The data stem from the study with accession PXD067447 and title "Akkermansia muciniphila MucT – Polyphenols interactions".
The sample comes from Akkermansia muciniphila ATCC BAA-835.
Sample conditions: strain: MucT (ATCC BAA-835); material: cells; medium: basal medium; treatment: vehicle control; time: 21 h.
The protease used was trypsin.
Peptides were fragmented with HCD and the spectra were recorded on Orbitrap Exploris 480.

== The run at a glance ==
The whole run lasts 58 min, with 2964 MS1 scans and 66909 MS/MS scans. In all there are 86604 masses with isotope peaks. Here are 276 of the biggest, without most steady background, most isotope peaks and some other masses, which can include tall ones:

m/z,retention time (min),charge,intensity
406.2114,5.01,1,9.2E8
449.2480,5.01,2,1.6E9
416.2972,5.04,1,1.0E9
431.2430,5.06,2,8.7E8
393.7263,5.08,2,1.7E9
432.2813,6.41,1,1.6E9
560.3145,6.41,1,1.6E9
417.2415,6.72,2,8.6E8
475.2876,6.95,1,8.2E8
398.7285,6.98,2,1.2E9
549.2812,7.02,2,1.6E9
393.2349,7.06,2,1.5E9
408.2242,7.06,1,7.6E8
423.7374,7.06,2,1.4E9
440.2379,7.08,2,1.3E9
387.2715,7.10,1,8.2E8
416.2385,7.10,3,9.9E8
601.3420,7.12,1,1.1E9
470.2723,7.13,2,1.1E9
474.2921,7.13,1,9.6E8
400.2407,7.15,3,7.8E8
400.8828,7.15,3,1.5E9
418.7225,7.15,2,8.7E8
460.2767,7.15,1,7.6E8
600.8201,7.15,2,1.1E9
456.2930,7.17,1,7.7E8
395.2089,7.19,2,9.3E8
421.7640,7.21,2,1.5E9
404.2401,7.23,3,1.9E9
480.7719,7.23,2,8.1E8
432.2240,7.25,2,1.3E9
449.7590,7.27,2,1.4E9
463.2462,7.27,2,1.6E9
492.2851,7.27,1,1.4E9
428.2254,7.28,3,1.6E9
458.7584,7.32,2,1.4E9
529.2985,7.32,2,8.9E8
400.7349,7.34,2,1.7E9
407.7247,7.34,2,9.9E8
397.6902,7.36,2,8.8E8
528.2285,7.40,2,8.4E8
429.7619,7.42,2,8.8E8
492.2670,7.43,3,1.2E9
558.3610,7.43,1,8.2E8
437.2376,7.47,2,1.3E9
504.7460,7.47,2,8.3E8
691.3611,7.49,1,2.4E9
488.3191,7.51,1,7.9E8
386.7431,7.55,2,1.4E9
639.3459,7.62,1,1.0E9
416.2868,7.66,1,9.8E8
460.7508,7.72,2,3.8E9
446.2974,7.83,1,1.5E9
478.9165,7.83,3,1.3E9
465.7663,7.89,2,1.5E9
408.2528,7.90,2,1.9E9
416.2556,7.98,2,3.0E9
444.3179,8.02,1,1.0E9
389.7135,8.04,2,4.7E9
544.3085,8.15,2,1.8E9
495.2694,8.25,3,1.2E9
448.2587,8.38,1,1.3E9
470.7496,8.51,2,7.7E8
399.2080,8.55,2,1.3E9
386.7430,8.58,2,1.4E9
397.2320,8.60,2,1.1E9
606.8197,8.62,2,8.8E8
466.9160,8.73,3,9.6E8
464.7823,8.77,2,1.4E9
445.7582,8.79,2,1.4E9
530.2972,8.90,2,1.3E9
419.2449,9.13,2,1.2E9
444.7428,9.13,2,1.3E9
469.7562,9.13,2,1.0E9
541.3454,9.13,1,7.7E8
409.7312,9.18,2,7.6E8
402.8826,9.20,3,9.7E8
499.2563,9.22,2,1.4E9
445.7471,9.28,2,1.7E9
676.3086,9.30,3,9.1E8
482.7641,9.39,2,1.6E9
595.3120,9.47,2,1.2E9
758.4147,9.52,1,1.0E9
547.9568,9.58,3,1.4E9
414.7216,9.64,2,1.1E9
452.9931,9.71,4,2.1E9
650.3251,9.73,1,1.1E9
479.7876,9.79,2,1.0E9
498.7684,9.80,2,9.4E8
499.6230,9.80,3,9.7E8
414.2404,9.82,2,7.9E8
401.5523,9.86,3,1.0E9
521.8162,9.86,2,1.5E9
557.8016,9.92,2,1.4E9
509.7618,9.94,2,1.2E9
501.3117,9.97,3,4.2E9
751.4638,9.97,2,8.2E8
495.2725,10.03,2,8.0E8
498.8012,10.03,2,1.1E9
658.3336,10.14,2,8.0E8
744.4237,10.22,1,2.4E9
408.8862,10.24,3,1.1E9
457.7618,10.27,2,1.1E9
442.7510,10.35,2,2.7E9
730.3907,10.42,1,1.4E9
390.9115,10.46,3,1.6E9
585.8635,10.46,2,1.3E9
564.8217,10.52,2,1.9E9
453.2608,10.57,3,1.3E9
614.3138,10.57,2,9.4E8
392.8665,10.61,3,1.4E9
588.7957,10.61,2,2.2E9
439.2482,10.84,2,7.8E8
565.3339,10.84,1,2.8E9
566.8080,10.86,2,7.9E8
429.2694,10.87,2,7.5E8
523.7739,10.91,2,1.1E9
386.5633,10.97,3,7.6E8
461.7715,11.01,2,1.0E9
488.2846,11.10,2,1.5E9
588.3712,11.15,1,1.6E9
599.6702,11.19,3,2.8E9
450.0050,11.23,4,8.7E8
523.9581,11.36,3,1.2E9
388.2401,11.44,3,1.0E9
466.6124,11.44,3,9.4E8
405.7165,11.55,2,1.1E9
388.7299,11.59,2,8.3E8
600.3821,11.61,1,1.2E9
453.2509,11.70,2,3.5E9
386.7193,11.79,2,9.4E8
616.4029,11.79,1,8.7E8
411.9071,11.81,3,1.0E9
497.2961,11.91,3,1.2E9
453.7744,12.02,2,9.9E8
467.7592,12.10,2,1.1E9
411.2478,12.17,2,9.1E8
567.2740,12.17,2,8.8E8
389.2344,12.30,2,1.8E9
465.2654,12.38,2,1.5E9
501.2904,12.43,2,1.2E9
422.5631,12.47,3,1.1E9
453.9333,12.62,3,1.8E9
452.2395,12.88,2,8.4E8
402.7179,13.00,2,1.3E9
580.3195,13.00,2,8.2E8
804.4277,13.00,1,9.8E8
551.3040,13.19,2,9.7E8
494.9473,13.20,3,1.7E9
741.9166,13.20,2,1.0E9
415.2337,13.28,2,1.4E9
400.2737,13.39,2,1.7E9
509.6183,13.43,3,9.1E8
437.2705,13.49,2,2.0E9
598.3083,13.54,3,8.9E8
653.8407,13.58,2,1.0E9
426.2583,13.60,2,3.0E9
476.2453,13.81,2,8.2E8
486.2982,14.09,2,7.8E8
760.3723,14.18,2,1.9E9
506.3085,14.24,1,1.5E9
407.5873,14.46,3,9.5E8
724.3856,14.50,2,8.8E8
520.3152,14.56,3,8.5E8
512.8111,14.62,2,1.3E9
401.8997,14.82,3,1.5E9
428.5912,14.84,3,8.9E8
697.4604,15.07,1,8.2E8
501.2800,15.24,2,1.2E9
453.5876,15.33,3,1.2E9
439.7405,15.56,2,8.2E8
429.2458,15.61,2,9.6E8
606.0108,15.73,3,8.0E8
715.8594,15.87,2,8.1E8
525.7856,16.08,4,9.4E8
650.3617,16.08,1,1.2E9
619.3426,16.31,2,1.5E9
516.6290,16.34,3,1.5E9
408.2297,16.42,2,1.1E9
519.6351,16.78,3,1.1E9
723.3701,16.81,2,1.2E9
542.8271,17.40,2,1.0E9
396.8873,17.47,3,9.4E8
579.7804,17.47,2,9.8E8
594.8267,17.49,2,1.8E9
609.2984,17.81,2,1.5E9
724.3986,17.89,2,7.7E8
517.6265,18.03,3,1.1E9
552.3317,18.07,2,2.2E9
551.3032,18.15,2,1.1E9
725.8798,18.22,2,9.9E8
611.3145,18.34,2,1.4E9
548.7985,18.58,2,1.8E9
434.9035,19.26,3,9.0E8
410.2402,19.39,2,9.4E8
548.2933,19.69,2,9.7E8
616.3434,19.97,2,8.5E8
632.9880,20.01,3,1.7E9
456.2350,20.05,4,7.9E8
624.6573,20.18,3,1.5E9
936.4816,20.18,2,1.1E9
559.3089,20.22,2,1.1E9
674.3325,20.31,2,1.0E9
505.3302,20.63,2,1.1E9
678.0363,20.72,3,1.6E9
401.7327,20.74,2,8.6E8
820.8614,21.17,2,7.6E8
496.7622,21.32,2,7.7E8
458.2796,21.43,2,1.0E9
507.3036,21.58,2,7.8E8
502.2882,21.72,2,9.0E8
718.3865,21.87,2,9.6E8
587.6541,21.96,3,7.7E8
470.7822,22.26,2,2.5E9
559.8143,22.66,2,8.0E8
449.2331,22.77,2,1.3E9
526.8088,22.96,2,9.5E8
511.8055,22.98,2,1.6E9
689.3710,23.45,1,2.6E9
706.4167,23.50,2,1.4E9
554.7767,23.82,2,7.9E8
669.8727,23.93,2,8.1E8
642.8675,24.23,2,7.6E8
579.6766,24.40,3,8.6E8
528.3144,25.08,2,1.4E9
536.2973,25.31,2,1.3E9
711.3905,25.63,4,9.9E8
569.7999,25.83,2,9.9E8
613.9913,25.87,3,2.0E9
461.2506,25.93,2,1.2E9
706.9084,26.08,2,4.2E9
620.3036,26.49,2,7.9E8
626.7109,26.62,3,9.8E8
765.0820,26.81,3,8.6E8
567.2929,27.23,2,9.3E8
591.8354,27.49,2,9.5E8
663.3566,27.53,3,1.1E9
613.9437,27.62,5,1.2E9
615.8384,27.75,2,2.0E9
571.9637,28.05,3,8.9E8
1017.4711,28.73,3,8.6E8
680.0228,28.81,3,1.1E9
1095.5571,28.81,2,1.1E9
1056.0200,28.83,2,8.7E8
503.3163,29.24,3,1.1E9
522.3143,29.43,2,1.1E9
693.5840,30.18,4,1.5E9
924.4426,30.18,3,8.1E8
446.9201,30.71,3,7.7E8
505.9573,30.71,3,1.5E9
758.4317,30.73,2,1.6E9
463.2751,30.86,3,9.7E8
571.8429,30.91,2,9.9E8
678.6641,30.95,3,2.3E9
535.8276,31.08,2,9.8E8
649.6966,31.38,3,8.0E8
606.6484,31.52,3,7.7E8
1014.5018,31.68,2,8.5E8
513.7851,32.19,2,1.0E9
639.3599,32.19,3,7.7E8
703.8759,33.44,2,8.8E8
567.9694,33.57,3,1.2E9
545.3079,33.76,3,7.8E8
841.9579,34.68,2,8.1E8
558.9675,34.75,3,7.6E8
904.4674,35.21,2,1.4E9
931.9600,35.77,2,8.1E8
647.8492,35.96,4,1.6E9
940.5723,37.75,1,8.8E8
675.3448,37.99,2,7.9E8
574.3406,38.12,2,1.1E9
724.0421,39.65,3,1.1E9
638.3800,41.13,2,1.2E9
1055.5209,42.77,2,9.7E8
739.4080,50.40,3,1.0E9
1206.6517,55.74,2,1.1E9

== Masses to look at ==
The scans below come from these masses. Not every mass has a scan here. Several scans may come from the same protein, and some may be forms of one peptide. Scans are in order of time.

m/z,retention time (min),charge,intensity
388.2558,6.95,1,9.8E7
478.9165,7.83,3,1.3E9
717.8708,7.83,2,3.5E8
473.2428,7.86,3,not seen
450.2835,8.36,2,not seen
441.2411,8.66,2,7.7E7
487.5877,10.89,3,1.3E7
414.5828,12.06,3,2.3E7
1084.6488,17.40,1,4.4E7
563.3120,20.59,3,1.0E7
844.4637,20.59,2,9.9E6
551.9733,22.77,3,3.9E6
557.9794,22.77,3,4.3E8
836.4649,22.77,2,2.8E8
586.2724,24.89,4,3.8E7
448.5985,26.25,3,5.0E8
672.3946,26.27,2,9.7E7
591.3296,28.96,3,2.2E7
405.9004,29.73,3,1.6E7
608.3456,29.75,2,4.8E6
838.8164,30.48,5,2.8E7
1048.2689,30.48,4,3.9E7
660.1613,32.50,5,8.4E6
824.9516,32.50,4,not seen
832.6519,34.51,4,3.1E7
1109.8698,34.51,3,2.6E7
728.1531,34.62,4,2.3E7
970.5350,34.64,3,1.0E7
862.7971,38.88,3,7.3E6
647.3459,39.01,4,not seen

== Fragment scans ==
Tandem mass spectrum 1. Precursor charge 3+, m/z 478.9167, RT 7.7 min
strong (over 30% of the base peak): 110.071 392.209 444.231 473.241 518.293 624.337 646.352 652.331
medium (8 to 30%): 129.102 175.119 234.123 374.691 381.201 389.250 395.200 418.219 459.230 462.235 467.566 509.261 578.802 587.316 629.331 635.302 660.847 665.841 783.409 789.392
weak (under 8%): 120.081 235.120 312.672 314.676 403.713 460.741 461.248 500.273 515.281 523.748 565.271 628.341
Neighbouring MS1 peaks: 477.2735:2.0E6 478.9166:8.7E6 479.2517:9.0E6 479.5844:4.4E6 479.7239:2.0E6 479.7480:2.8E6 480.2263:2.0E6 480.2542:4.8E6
Interpreted peaks: 110.071 is imm H | 120.081 is imm F | 175.119 is y(1) | 234.123 is a(2) | 235.120 is int. PH | 314.676 is y(5)-H2O²⁺ | 389.250 is y(3) | 392.209 is y(6)²⁺ | 395.200 is b(6)²⁺ | 418.219 is b(3) | 459.230 is b(7)²⁺ | 460.741 is y(7)²⁺ | 473.241 is parent-NH3³⁺ | 509.261 is y(8)²⁺ | 518.293 is y(4) | 523.748 is b(8)²⁺ | 565.271 is b(9)-H2O²⁺ | 578.802 is y(9)-NH3²⁺ | 587.316 is y(9)²⁺ | 624.337 is a(5) | 628.341 is y(5)-H2O | 629.331 is y(5)-NH3 | 635.302 is b(5)-NH3 | 646.352 is y(5) | 652.331 is b(5) | 660.847 is y(10)²⁺ | 783.409 is y(6) | 789.392 is b(6)
Call: NFRPHHQETIR
Certainty: 99%

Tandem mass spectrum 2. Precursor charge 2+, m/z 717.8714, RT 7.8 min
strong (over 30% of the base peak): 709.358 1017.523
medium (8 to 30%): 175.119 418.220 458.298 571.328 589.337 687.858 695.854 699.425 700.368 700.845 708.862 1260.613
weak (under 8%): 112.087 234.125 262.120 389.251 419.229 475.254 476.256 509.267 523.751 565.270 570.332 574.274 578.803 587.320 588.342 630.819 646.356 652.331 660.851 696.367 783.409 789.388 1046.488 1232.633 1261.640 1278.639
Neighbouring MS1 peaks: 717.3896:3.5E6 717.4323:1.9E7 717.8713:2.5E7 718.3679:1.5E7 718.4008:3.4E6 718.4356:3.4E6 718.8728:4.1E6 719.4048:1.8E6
Same neutral mass as scan 1, in a different charge state and at about the same time. Shared peaks include that scan's b(8)²⁺, y(1), y(3), y(5), y(6), y(8)²⁺, y(9)²⁺ and y(10)²⁺.
Interpreted peaks: 112.087 is imm R-NH3 | 175.119 is y(1) | 234.125 is a(2) | 262.120 is b(2) | 389.251 is y(3) | 418.220 is b(3) | 509.267 is y(8)²⁺ | 523.751 is b(8)²⁺ | 565.270 is b(9)-H2O²⁺ | 574.274 is b(9)²⁺ | 578.803 is y(9)-NH3²⁺ | 587.320 is y(9)²⁺ | 630.819 is b(10)²⁺ | 646.356 is y(5) | 652.331 is b(5) | 660.851 is y(10)²⁺ | 708.862 is parent-H2O²⁺ | 709.358 is parent-NH3²⁺ | 783.409 is y(6) | 789.388 is b(6) | 1017.523 is y(8) | 1046.488 is b(8) | 1232.633 is a(10) | 1260.613 is b(10)
Call: NFRPHHQETIR
Certainty: 99%

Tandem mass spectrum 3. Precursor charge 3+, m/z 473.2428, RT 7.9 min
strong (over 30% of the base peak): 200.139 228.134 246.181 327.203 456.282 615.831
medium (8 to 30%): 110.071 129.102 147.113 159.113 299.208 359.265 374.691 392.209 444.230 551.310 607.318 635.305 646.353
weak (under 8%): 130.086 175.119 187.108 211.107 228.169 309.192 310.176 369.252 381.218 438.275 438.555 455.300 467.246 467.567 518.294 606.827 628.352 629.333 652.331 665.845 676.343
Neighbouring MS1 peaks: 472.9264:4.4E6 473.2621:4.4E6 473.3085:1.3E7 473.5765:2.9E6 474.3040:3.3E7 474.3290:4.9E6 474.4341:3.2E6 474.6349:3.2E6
Interpreted peaks: 110.071 is imm H | 175.119 is y(1) | 392.209 is y(6)²⁺ | 467.567 is parent-NH3³⁺ | 518.294 is y(4) | 635.305 is b(5) | 646.353 is y(5) | 652.331 is y(10)-NH3²⁺
Call: N(-nh3)FRPHHQETIR
Certainty: 30%

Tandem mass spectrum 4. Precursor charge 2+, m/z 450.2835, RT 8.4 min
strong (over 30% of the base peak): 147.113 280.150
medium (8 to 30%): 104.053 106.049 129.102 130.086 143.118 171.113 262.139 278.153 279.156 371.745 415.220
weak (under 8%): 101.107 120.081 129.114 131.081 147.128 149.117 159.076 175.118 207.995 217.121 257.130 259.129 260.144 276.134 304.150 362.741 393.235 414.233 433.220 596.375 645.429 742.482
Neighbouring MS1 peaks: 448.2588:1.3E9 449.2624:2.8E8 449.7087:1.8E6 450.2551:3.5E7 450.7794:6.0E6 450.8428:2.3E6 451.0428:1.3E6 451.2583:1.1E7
Interpreted peaks: no ion series assigned
Call: unknown

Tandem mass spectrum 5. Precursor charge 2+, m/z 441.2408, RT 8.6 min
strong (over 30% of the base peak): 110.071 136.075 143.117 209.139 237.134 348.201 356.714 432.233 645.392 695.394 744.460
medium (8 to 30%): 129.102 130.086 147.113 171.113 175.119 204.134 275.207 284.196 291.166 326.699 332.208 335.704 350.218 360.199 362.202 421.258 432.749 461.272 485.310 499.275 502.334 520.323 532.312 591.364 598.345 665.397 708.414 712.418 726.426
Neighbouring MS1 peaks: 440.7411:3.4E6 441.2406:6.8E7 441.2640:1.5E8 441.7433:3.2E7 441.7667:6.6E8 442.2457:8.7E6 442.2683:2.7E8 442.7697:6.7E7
Interpreted peaks: 129.102 is y(1)-H2O | 130.086 is y(1)-NH3 | 136.075 is imm Y | 147.113 is y(1) | 275.207 is y(2) | 432.233 is parent-H2O²⁺ | 485.310 is y(4)-NH3 | 502.334 is y(4) | 665.397 is y(5)
Call: ESYNLKK
Certainty: 98%
Apparently also in the isolation window: HVIAVASGK [z=2] - 204.134 is y(2) | 237.134 is b(2) | 291.166 is y(3) | 350.218 is b(3) | 362.202 is y(4) | 421.258 is b(4) | 461.272 is y(5) | 520.323 is b(5) | 532.312 is y(6) | 591.364 is b(6) | 645.392 is y(7) | 744.460 is y(8)

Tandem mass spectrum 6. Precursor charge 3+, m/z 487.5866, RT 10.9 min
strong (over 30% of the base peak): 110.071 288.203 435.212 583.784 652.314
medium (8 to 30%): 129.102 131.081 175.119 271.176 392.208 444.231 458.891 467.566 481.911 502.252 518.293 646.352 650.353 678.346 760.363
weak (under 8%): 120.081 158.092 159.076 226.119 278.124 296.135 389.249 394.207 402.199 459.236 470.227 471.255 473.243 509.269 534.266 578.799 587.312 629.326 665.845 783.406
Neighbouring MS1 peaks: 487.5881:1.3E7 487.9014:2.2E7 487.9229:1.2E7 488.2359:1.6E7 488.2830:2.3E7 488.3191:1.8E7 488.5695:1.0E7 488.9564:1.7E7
Relative to scan 1, this peptide measures about 26.01 Da heavier. Shared peaks include that scan's y(1), y(3), y(4), y(5), y(6), y(6)²⁺, y(8)²⁺ and y(9)²⁺. Moved by the same mass: that scan's b(3) to 444.231, b(5) to 678.346.
Interpreted peaks: 110.071 is imm H | 120.081 is imm F | 158.092 is y(1)-NH3 | 175.119 is y(1) | 271.176 is y(2)-NH3 | 288.203 is y(2) | 389.249 is y(3) | 392.208 is y(6)²⁺ | 444.231 is b(3) | 481.911 is parent-NH3³⁺ | 509.269 is y(8)²⁺ | 518.293 is y(4) | 578.799 is y(9)-NH3²⁺ | 587.312 is y(9)²⁺ | 629.326 is y(5)-NH3 | 646.352 is y(5) | 650.353 is a(5) | 678.346 is b(5) | 783.406 is y(6)
Call: (+26)-NFRPHHQETIR
Certainty: 85%

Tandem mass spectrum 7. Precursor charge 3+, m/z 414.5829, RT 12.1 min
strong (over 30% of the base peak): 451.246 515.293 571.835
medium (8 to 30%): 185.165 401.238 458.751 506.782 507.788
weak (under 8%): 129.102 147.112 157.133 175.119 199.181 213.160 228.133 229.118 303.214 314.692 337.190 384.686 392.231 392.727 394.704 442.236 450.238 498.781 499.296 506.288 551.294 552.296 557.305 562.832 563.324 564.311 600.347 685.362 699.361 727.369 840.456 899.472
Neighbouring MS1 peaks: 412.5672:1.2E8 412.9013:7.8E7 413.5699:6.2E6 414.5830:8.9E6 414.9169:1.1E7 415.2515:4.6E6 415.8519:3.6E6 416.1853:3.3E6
Interpreted peaks: 129.102 is y(1)-H2O | 147.112 is y(1) | 185.165 is a(2) | 213.160 is b(2) | 228.133 is int. VQ | 229.118 is int. LD | 303.214 is y(2) | 392.231 is y(6)-H2O²⁺ | 392.727 is y(6)-NH3²⁺ | 401.238 is y(6)²⁺ | 450.238 is y(7)-NH3²⁺ | 458.751 is y(7)²⁺ | 506.288 is y(8)-H2O²⁺ | 506.782 is y(8)-NH3²⁺ | 515.293 is y(8)²⁺ | 562.832 is y(9)-H2O²⁺ | 563.324 is y(9)-NH3²⁺ | 571.835 is y(9)²⁺ | 899.472 is y(7)-NH3
Call: VLLDVQRDRK
Certainty: 99%

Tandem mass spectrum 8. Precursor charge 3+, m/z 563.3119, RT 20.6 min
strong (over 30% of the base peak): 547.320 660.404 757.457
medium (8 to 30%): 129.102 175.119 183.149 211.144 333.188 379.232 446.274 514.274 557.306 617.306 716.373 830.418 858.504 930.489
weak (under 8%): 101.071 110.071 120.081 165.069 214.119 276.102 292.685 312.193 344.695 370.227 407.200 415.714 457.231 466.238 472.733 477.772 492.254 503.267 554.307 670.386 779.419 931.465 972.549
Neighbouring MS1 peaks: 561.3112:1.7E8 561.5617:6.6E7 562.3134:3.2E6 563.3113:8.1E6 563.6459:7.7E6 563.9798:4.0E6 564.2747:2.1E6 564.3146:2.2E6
Interpreted peaks: 101.071 is imm Q | 175.119 is y(1) | 183.149 is int. PI-CO | 211.144 is int. PI | 214.119 is int. VN | 276.102 is b(2) | 312.193 is int. TPI | 333.188 is y(3) | 370.227 is y(7)-H2O²⁺ | 379.232 is y(7)²⁺ | 407.200 is b(7)-NH3²⁺ | 415.714 is b(7)²⁺ | 446.274 is y(4) | 457.231 is b(8)-H2O²⁺ | 466.238 is b(8)²⁺ | 477.772 is y(9)-H2O²⁺ | 503.267 is b(4) | 547.320 is y(5) | 557.306 is parent-H2O³⁺ | 617.306 is b(5) | 660.404 is y(6) | 716.373 is b(6) | 757.457 is y(7) | 830.418 is b(7) | 858.504 is y(8) | 931.465 is b(8) | 972.549 is y(9)
Call: M(ox)QKVNVNTPITITGR
Certainty: 99%

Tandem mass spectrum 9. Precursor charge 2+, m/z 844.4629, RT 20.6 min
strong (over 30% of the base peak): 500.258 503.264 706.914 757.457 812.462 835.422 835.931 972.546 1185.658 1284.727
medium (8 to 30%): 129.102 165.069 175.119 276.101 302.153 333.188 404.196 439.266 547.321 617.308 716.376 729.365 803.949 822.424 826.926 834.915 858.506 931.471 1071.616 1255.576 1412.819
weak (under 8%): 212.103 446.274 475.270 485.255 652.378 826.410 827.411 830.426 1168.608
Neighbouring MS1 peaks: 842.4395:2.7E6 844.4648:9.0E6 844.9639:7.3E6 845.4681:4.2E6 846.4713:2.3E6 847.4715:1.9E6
The same neutral mass as scan 8, in a different charge state and at about the same time. Shared peaks include scan 8's b(8), y(1), y(3), y(4), y(5), y(7), y(8) and y(9).
Interpreted peaks: 175.119 is y(1) | 212.103 is b(2)-CH4SO | 276.101 is b(2) | 333.188 is y(3) | 404.196 is b(3) | 439.266 is b(4)-CH4SO | 446.274 is y(4) | 475.270 is a(4) | 485.255 is b(4)-H2O | 503.264 is b(4) | 547.321 is y(5) | 617.308 is b(5) | 652.378 is b(6)-CH4SO | 706.914 is y(13)²⁺ | 716.376 is b(6) | 757.457 is y(7) | 812.462 is parent-CH4SO²⁺ | 830.426 is b(7) | 858.506 is y(8) | 931.471 is b(8) | 972.546 is y(9) | 1071.616 is y(10) | 1185.658 is y(11) | 1284.727 is y(12) | 1412.819 is y(13)
Call: M(ox)QKVNVNTPITITGR
Certainty: 99%

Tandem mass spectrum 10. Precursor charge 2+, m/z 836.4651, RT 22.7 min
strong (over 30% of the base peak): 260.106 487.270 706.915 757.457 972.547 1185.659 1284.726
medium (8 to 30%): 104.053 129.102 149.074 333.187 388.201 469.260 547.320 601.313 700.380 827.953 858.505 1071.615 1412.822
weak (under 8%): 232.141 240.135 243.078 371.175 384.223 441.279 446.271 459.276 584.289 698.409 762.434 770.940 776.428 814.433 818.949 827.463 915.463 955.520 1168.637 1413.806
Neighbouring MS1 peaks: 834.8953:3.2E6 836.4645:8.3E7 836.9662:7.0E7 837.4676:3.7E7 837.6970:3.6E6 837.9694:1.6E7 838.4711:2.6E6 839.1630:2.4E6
Compared with scan 9, the neutral mass is about 16.00 Da lighter. Recurring here: that scan's y(7), y(8), y(9), y(10), y(11), y(12), y(13) and y(13)²⁺. Shifted by that mass: that scan's b(2) to 260.106, b(3) to 388.201, b(4) to 487.270, b(5) to 601.313, b(6) to 700.380.
Interpreted peaks: 104.053 is imm M | 232.141 is y(2) | 243.078 is b(2)-NH3 | 260.106 is b(2) | 333.187 is y(3) | 371.175 is b(3)-NH3 | 388.201 is b(3) | 441.279 is int. KVNV | 446.271 is y(4) | 459.276 is a(4) | 469.260 is b(4)-H2O | 487.270 is b(4) | 547.320 is y(5) | 584.289 is b(5)-NH3 | 601.313 is b(5) | 700.380 is b(6) | 706.915 is y(13)²⁺ | 757.457 is y(7) | 762.434 is y(14)-NH3²⁺ | 770.940 is y(14)²⁺ | 827.463 is parent-H2O²⁺ | 827.953 is parent-NH3²⁺ | 858.505 is y(8) | 915.463 is b(8) | 955.520 is y(9)-NH3 | 972.547 is y(9) | 1071.615 is y(10) | 1168.637 is y(11)-NH3 | 1185.659 is y(11) | 1284.726 is y(12) | 1412.822 is y(13)
Call: MQKVNVNTPITITGR
Certainty: 99%

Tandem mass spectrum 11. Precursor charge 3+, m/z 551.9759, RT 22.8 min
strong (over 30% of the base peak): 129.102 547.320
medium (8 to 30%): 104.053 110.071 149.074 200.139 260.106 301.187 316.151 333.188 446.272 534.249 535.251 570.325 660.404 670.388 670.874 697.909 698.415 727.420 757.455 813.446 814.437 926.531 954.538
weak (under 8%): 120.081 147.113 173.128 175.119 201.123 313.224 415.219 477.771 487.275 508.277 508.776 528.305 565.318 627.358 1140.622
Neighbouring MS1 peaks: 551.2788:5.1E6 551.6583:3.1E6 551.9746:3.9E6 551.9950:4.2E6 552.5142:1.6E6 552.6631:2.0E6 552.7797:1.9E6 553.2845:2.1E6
Against scan 10, this peptide measures about 18.01 Da lighter. Shared peaks include that scan's b(2), b(4), y(3), y(4), y(5) and y(7). Shifted by that mass, divided by the ion's charge: scan 10's y(9) to 954.538, y(13)²⁺ to 697.909.
Interpreted peaks: 104.053 is imm M | 175.119 is y(1) | 260.106 is b(2) | 333.188 is y(3) | 446.272 is y(4) | 477.771 is y(9)²⁺ | 487.275 is b(4) | 547.320 is y(5) | 660.404 is y(6) | 697.909 is y(13)²⁺ | 698.415 is y(13)²⁺ iso1 | 757.455 is y(7) | 954.538 is y(9)
Call: MQKVNVNT(-h2o)PITITGR
Certainty: 90%

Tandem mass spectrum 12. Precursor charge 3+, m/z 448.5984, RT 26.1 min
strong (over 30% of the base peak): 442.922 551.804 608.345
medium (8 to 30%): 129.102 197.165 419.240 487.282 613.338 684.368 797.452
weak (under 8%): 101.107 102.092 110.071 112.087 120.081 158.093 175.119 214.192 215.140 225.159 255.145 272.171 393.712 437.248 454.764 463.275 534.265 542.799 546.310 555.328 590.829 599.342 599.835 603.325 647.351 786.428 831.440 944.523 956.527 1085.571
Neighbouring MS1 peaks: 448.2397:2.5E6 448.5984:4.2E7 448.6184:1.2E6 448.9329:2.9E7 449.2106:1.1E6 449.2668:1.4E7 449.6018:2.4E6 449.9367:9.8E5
Interpreted peaks: 101.107 is a(1) | 112.087 is imm R-NH3 | 120.081 is imm F | 158.093 is y(1)-NH3 | 175.119 is y(1) | 214.192 is a(2) | 225.159 is b(2)-NH3 | 255.145 is y(2)-NH3 | 272.171 is y(2) | 393.712 is y(6)-NH3²⁺ | 419.240 is y(3) | 442.922 is parent-NH3³⁺ | 454.764 is b(8)-NH3²⁺ | 463.275 is b(8)²⁺ | 487.282 is y(8)²⁺ | 534.265 is y(4) | 542.799 is y(9)-H2O²⁺ | 551.804 is y(9)²⁺ | 599.342 is y(10)-H2O²⁺ | 599.835 is y(10)-NH3²⁺ | 608.345 is y(10)²⁺ | 647.351 is y(5) | 786.428 is y(6)-NH3 | 956.527 is y(8)-NH3 | 1085.571 is y(9)-NH3
Call: KIEGIRLDFPR
Certainty: 99%

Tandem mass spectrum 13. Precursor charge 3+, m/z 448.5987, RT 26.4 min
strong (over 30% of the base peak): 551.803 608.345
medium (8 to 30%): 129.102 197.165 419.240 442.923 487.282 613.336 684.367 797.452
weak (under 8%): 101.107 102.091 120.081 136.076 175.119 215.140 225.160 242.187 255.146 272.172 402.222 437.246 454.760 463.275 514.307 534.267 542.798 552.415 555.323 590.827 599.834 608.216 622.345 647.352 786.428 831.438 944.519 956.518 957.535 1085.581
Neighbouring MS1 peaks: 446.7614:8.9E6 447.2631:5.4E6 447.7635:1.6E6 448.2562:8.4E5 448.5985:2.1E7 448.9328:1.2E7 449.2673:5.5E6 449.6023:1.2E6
The same precursor as scan 12 and at about the same time. Recurring here: that scan's y(1), y(2), y(3), y(4), y(5), y(8)²⁺, y(9)²⁺ and y(10)²⁺.
Interpreted peaks: 101.107 is a(1) | 120.081 is imm F | 175.119 is y(1) | 225.160 is b(2)-NH3 | 242.187 is b(2) | 255.146 is y(2)-NH3 | 272.172 is y(2) | 419.240 is y(3) | 442.923 is parent-NH3³⁺ | 454.760 is b(8)-NH3²⁺ | 463.275 is b(8)²⁺ | 487.282 is y(8)²⁺ | 534.267 is y(4) | 542.798 is y(9)-H2O²⁺ | 551.803 is y(9)²⁺ | 599.834 is y(10)-NH3²⁺ | 608.345 is y(10)²⁺ | 647.352 is y(5) | 786.428 is y(6)-NH3 | 1085.581 is y(9)-NH3
Call: KIEGIRLDFPR
Certainty: 99%

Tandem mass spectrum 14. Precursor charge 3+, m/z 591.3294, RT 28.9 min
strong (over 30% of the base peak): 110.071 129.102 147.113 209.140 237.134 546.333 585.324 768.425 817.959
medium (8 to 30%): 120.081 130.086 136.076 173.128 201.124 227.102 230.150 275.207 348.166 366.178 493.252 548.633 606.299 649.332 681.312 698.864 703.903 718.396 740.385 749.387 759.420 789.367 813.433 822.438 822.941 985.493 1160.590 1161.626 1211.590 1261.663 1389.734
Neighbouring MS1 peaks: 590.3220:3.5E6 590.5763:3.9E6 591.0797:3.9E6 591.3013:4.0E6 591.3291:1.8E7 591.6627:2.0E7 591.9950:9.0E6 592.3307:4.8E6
Interpreted peaks: 110.071 is imm H | 120.081 is imm F | 129.102 is y(1)-H2O | 130.086 is y(1)-NH3 | 147.113 is y(1) | 173.128 is int. VT-CO | 201.124 is int. VT | 209.140 is a(2) | 230.150 is int. TK | 237.134 is b(2) | 275.207 is y(2) | 348.166 is b(3)-H2O | 366.178 is b(3) | 546.333 is y(9)²⁺ | 585.324 is parent-H2O³⁺ | 649.332 is b(11)²⁺ | 698.864 is b(12)²⁺ | 703.903 is y(12)²⁺ | 740.385 is b(13)-H2O²⁺ | 749.387 is b(13)²⁺ | 759.420 is y(13)-H2O²⁺ | 768.425 is y(13)²⁺ | 813.433 is b(14)²⁺ | 817.959 is y(14)²⁺
Call: HVEVTDAIREFVTKK
Certainty: 99%

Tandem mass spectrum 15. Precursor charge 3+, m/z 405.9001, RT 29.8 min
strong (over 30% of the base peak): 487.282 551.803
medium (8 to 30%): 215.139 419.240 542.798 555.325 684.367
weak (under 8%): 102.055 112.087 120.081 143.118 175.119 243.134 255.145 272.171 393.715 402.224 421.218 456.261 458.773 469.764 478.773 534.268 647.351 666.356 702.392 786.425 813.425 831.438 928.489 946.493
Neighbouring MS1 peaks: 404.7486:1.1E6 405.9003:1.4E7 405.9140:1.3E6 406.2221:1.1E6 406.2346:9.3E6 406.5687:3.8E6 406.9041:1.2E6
Against scan 12, the neutral mass is about 128.09 Da lighter. Recurring here: scan 12's y(1), y(2), y(3), y(4), y(5), y(8)²⁺ and y(9)²⁺.
Interpreted peaks: 102.055 is imm E | 112.087 is imm R-NH3 | 120.081 is imm F | 175.119 is y(1) | 215.139 is a(2) | 243.134 is b(2) | 255.145 is y(2)-NH3 | 272.171 is y(2) | 393.715 is y(6)-NH3²⁺ | 419.240 is y(3) | 458.773 is y(7)²⁺ | 478.773 is y(8)-NH3²⁺ | 487.282 is y(8)²⁺ | 534.268 is y(4) | 542.798 is y(9)-H2O²⁺ | 551.803 is y(9)²⁺ | 647.351 is y(5) | 786.425 is y(6)-NH3
Call: IEGIRLDFPR
Certainty: 99%

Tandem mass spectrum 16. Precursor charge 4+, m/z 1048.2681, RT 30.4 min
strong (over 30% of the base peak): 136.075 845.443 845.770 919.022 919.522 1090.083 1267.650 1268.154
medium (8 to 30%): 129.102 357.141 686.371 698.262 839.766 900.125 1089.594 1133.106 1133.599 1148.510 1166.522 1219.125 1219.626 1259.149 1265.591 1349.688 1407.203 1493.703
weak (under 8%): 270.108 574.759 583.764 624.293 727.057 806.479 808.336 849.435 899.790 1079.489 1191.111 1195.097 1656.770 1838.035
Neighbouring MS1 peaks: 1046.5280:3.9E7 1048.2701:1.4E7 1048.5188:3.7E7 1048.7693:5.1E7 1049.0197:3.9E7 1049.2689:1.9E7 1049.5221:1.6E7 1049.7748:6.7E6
Interpreted peaks: 129.102 is y(1)-H2O | 136.075 is imm Y | 270.108 is int. PGD | 357.141 is int. PGDS | 574.759 is b(10)-H2O²⁺ | 583.764 is b(10)²⁺ | 624.293 is b(11)-H2O²⁺ | 686.371 is b(6) | 845.443 is y(22)³⁺ | 849.435 is b(7) | 899.790 is y(23)³⁺ | 900.125 is y(23)³⁺ iso1 | 919.022 is y(15)²⁺ | 919.522 is y(15)²⁺ iso1 | 1079.489 is b(9) | 1089.594 is y(18)²⁺ | 1133.106 is y(19)²⁺ | 1133.599 is y(19)²⁺ iso1 | 1148.510 is b(10)-H2O | 1166.522 is b(10) | 1219.125 is y(21)²⁺ | 1219.626 is y(21)²⁺ iso1 | 1259.149 is y(22)-NH3²⁺ | 1265.591 is b(11) | 1267.650 is y(22)²⁺ | 1268.154 is y(22)²⁺ iso1 | 1493.703 is b(13) | 1656.770 is b(14)
Call: KLDETVYDDSVLDYPGDSPEDPEPLLIHRESYNLKK
Certainty: 90%

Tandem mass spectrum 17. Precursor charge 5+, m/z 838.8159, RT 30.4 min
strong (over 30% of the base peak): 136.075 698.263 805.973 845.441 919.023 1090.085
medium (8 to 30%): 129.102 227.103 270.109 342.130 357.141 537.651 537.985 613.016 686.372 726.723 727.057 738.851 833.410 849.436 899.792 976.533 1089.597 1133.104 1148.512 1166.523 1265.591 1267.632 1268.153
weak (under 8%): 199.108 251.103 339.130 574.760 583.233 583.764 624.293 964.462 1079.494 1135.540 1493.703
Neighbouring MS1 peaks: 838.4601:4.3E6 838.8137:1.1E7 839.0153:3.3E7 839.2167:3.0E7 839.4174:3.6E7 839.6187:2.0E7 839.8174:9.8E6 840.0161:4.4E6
Same neutral mass as scan 16, in a different charge state and at about the same time. Recurring here: scan 16's b(10), b(10)²⁺, b(11), b(13), y(15)²⁺, y(19)²⁺, y(22)³⁺ and y(23)³⁺.
Interpreted peaks: 129.102 is y(1)-H2O | 136.075 is imm Y | 199.108 is int. PE-CO | 227.103 is int. PE | 251.103 is int. SY | 270.109 is int. PGD | 342.130 is int. PED | 357.141 is int. PGDS | 537.651 is y(13)³⁺ | 537.985 is y(13)³⁺ iso1 | 574.760 is b(10)-H2O²⁺ | 583.233 is int. PGDSPE | 583.764 is b(10)²⁺ | 613.016 is y(15)³⁺ | 624.293 is b(11)-H2O²⁺ | 686.372 is b(6) | 726.723 is y(18)³⁺ | 727.057 is y(18)³⁺ iso1 | 805.973 is y(13)²⁺ | 845.441 is y(22)³⁺ | 849.436 is b(7) | 899.792 is y(23)³⁺ | 919.023 is y(15)²⁺ | 964.462 is b(8) | 976.533 is y(16)²⁺ | 1079.494 is b(9) | 1133.104 is y(19)²⁺ | 1148.512 is b(10)-H2O | 1166.523 is b(10) | 1265.591 is b(11) | 1493.703 is b(13)
Call: KLDETVYDDSVLDYPGDSPEDPEPLLIHRESYNLKK
Certainty: 90%

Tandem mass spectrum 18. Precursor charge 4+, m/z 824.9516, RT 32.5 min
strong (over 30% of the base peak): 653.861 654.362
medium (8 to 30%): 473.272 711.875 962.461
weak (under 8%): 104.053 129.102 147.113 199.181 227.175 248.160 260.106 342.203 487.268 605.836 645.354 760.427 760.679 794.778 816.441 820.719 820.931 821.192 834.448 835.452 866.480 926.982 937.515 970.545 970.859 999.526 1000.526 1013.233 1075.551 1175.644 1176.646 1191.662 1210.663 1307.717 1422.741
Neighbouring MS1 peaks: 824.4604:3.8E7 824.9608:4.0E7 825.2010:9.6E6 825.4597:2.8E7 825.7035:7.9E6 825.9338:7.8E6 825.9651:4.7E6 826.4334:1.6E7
Interpreted peaks: 104.053 is imm M | 129.102 is y(1)-H2O | 147.113 is y(1) | 248.160 is y(2) | 260.106 is b(2) | 473.272 is y(8)-H2O²⁺ | 487.268 is b(4) | 794.778 is y(21)³⁺ | 866.480 is y(23)³⁺ | 937.515 is y(25)³⁺ | 970.545 is y(26)³⁺ | 1013.233 is y(27)³⁺ | 1191.662 is y(21)²⁺
Call: MQKVNVNTPITITGRHVEVTDAIREFVTK
Certainty: 90%

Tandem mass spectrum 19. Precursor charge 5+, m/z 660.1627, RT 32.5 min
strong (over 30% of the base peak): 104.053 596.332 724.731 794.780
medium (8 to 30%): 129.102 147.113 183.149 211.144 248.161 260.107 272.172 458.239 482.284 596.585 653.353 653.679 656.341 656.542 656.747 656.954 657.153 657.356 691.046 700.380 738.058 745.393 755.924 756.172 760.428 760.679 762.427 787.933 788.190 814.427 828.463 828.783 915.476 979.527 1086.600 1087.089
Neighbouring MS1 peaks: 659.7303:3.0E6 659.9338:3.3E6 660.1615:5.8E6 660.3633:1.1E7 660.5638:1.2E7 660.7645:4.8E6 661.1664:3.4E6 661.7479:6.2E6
Same neutral mass as scan 18, at another charge and at about the same time. Recurring here: that scan's b(2), y(1), y(2) and y(21)³⁺.
Interpreted peaks: 104.053 is imm M | 129.102 is y(1)-H2O | 147.113 is y(1) | 183.149 is int. PI-CO | 211.144 is int. PI | 248.161 is y(2) | 260.107 is b(2) | 458.239 is b(8)²⁺ | 482.284 is y(8)²⁺ | 653.353 is y(17)³⁺ | 656.747 is parent-NH3⁵⁺ | 656.954 is parent-NH3⁵⁺ iso1 | 657.153 is parent-NH3⁵⁺ iso2 | 657.356 is parent-NH3⁵⁺ iso3 | 691.046 is y(18)³⁺ | 700.380 is b(6) | 724.731 is y(19)³⁺ | 745.393 is y(13)-NH3²⁺ | 762.427 is y(20)³⁺ | 794.780 is y(21)³⁺ | 814.427 is b(7) | 828.463 is y(22)³⁺ | 915.476 is b(8) | 979.527 is y(17)²⁺ | 1086.600 is y(19)²⁺
Call: MQKVNVNTPITITGRHVEVTDAIREFVTK
Certainty: 90%

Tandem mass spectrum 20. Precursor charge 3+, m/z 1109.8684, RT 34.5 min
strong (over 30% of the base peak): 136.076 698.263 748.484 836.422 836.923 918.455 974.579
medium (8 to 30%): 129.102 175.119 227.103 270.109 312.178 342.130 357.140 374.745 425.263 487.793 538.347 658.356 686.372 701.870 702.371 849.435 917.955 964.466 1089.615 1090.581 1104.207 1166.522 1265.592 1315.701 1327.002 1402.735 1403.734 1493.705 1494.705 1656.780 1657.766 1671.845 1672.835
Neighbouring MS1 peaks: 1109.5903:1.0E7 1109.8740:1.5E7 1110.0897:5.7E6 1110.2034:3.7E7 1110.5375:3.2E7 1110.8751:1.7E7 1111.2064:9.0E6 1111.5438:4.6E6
Compared with scan 17, this peptide measures about 862.46 Da lighter. Shared peaks include scan 17's b(6), b(7), b(8), b(10), b(11) and b(13). Moved by the same mass, divided by the ion's charge: that scan's y(13)²⁺ to 374.745 (y(6)²⁺ here), y(15)²⁺ to 487.793 (y(8)²⁺ here), y(19)²⁺ to 701.870 (y(12)²⁺ here).
Interpreted peaks: 136.076 is imm Y | 175.119 is y(1) | 227.103 is int. PE | 270.109 is int. PGD | 312.178 is y(2) | 342.130 is int. PED | 357.140 is int. PGDS | 374.745 is y(6)²⁺ | 425.263 is y(3) | 487.793 is y(8)²⁺ | 538.347 is y(4) | 658.356 is y(11)²⁺ | 686.372 is b(6) | 701.870 is y(12)²⁺ | 702.371 is y(12)²⁺ iso1 | 748.484 is y(6) | 836.422 is y(15)²⁺ | 836.923 is y(15)²⁺ iso1 | 849.435 is b(7) | 917.955 is y(16)²⁺ | 918.455 is y(16)²⁺ iso1 | 964.466 is b(8) | 974.579 is y(8) | 1089.615 is y(9) | 1166.522 is b(10) | 1265.592 is b(11) | 1315.701 is y(11) | 1402.735 is y(12) | 1403.734 is y(12) iso1 | 1493.705 is b(13) | 1494.705 is b(13) iso1 | 1656.780 is b(14) | 1671.845 is y(15) | 1672.835 is y(15) iso1
Call: KLDETVYDDSVLDYPGDSPEDPEPLLIHR
Certainty: 99%

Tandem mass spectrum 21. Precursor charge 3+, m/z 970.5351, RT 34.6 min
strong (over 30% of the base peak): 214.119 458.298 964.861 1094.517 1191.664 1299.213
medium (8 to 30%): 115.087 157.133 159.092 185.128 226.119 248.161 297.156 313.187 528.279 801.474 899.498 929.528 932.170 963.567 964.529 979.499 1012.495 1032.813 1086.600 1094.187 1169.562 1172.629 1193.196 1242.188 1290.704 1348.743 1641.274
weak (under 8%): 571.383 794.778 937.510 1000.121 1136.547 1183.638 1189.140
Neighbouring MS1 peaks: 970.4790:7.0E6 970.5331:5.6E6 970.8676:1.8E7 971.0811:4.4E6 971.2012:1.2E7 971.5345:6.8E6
Relative to scan 19, the neutral mass is about 387.19 Da lighter. The peaks in common include that scan's y(2) and y(19)²⁺. Moved by the same mass: that scan's b(6) to 313.187 (b(3) here), b(8) to 528.279 (b(5) here).
Interpreted peaks: 157.133 is int. AI-CO | 185.128 is int. AI | 214.119 is b(2) | 248.161 is y(2) | 313.187 is b(3) | 528.279 is b(5) | 899.498 is y(24)³⁺ | 937.510 is y(25)³⁺ | 963.567 is y(8) | 964.529 is parent-H2O³⁺ | 964.861 is parent-NH3³⁺ | 1086.600 is y(19)²⁺ | 1191.664 is y(21)²⁺ | 1242.188 is y(22)²⁺ | 1290.704 is y(23)-NH3²⁺ | 1299.213 is y(23)²⁺ | 1348.743 is y(24)²⁺
Call: VNVNTPITITGRHVEVTDAIREFVTK
Certainty: 90%

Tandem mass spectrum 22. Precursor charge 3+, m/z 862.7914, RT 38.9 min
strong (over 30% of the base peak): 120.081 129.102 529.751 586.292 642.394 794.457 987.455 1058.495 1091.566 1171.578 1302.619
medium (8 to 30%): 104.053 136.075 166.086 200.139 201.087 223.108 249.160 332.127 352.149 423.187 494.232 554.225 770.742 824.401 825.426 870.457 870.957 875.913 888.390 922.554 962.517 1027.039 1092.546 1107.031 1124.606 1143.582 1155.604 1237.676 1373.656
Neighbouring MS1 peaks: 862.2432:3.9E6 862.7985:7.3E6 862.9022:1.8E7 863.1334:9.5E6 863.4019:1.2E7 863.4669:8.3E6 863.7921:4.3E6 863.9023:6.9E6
Interpreted peaks: 104.053 is imm M | 120.081 is imm F | 136.075 is imm Y | 249.160 is a(2) | 770.742 is y(19)³⁺ | 794.457 is y(6) | 824.401 is b(14)-NH3²⁺ | 870.457 is y(14)²⁺ | 870.957 is y(14)²⁺ iso1 | 922.554 is y(7) | 962.517 is y(16)²⁺ | 1027.039 is y(17)²⁺ | 1091.566 is y(18)²⁺ | 1124.606 is y(9) | 1155.604 is y(19)²⁺
Call: LYKEEAIMELELSDKPFVLYR
Certainty: 90%
Apparently also in the isolation window: SMPSREEAVALMAEGF [z=2] - 166.086 is y(1) | 223.108 is y(2) | 352.149 is y(3) | 423.187 is y(4) | 554.225 is y(5) | 888.390 is b(8) | 987.455 is b(9) | 1058.495 is b(10) | 1171.578 is b(11) | 1302.619 is b(12) | 1373.656 is b(13)

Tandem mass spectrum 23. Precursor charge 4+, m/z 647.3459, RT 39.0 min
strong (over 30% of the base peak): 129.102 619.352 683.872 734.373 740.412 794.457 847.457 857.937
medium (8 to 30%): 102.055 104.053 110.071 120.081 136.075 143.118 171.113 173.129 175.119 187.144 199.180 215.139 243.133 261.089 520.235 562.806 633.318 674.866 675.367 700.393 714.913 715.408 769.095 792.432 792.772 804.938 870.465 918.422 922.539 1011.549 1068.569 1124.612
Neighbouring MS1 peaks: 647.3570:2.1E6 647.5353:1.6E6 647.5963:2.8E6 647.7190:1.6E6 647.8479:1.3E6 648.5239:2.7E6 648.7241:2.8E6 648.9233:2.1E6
Same neutral mass as scan 22, at another charge and at about the same time. The peaks in common include scan 22's y(6), y(9) and y(14)²⁺.
Interpreted peaks: 102.055 is imm E | 104.053 is imm M | 120.081 is imm F | 136.075 is imm Y | 175.119 is y(1) | 215.139 is int. EL-CO | 243.133 is int. EL | 261.089 is int. ME | 562.806 is y(9)²⁺ | 619.352 is y(10)²⁺ | 674.866 is y(11)-H2O²⁺ | 675.367 is y(11)-NH3²⁺ | 683.872 is y(11)²⁺ | 734.373 is b(6) | 740.412 is y(12)²⁺ | 794.457 is y(6) | 804.938 is y(13)²⁺ | 847.457 is b(7) | 870.465 is y(14)²⁺ | 1124.612 is y(9)
Call: LYKEEAIMELELSDKPFVLYR
Certainty: 99%

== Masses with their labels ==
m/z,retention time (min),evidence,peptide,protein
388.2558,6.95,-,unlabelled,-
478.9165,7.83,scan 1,NFRPHHQETIR,Ribosome hibernation promoting factor (B2UQU2)
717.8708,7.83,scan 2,NFRPHHQETIR,Ribosome hibernation promoting factor (B2UQU2)
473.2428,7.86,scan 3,N(-nh3)FRPHHQETIR (only a guess),"Ribosome hibernation promoting factor (B2UQU2), if the peptide is right"
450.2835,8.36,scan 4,unlabelled,-
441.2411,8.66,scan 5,ESYNLKK,Ribosome hibernation promoting factor (B2UQU2)
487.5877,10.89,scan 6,(+26)-NFRPHHQETIR,Ribosome hibernation promoting factor (B2UQU2)
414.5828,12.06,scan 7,VLLDVQRDRK,Ribosome hibernation promoting factor (B2UQU2)
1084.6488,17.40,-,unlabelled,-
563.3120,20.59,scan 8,M(ox)QKVNVNTPITITGR,Ribosome hibernation promoting factor (B2UQU2)
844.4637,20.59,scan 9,M(ox)QKVNVNTPITITGR,Ribosome hibernation promoting factor (B2UQU2)
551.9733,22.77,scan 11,MQKVNVNT(-h2o)PITITGR,Ribosome hibernation promoting factor (B2UQU2)
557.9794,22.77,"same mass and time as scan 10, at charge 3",MQKVNVNTPITITGR,Ribosome hibernation promoting factor (B2UQU2)
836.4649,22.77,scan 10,MQKVNVNTPITITGR,Ribosome hibernation promoting factor (B2UQU2)
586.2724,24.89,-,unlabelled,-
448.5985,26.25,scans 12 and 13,KIEGIRLDFPR,Ribosome hibernation promoting factor (B2UQU2)
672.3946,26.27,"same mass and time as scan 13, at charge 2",KIEGIRLDFPR,Ribosome hibernation promoting factor (B2UQU2)
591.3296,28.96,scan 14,HVEVTDAIREFVTKK,Ribosome hibernation promoting factor (B2UQU2)
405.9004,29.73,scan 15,IEGIRLDFPR,Ribosome hibernation promoting factor (B2UQU2)
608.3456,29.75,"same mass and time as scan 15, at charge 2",IEGIRLDFPR,Ribosome hibernation promoting factor (B2UQU2)
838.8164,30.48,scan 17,KLDETVYDDSVLDYPGDSPEDPEPLLIHRESYNLKK,Ribosome hibernation promoting factor (B2UQU2)
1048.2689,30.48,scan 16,KLDETVYDDSVLDYPGDSPEDPEPLLIHRESYNLKK,Ribosome hibernation promoting factor (B2UQU2)
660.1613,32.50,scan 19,MQKVNVNTPITITGRHVEVTDAIREFVTK,Ribosome hibernation promoting factor (B2UQU2)
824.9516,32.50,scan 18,MQKVNVNTPITITGRHVEVTDAIREFVTK,Ribosome hibernation promoting factor (B2UQU2)
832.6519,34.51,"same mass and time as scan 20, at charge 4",KLDETVYDDSVLDYPGDSPEDPEPLLIHR,Ribosome hibernation promoting factor (B2UQU2)
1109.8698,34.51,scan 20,KLDETVYDDSVLDYPGDSPEDPEPLLIHR,Ribosome hibernation promoting factor (B2UQU2)
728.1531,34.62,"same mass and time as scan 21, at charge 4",VNVNTPITITGRHVEVTDAIREFVTK,Ribosome hibernation promoting factor (B2UQU2)
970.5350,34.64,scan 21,VNVNTPITITGRHVEVTDAIREFVTK,Ribosome hibernation promoting factor (B2UQU2)
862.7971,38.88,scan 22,LYKEEAIMELELSDKPFVLYR,Ribosome hibernation promoting factor (B2UQU2)
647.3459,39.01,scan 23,LYKEEAIMELELSDKPFVLYR,Ribosome hibernation promoting factor (B2UQU2)

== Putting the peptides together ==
- Scans 1, 2, 5, 6, 7, 8, 9, 10, 11, 12, 13, 14, 15, 16, 17, 18, 19, 20, 21, 22 and 23: 12 peptides of Ribosome hibernation promoting factor (Amuc_0999, B2UQU2). These scans cover residues 1-40, 46-55 and 103-170 of its 197 residues. Scan 3 may belong here too.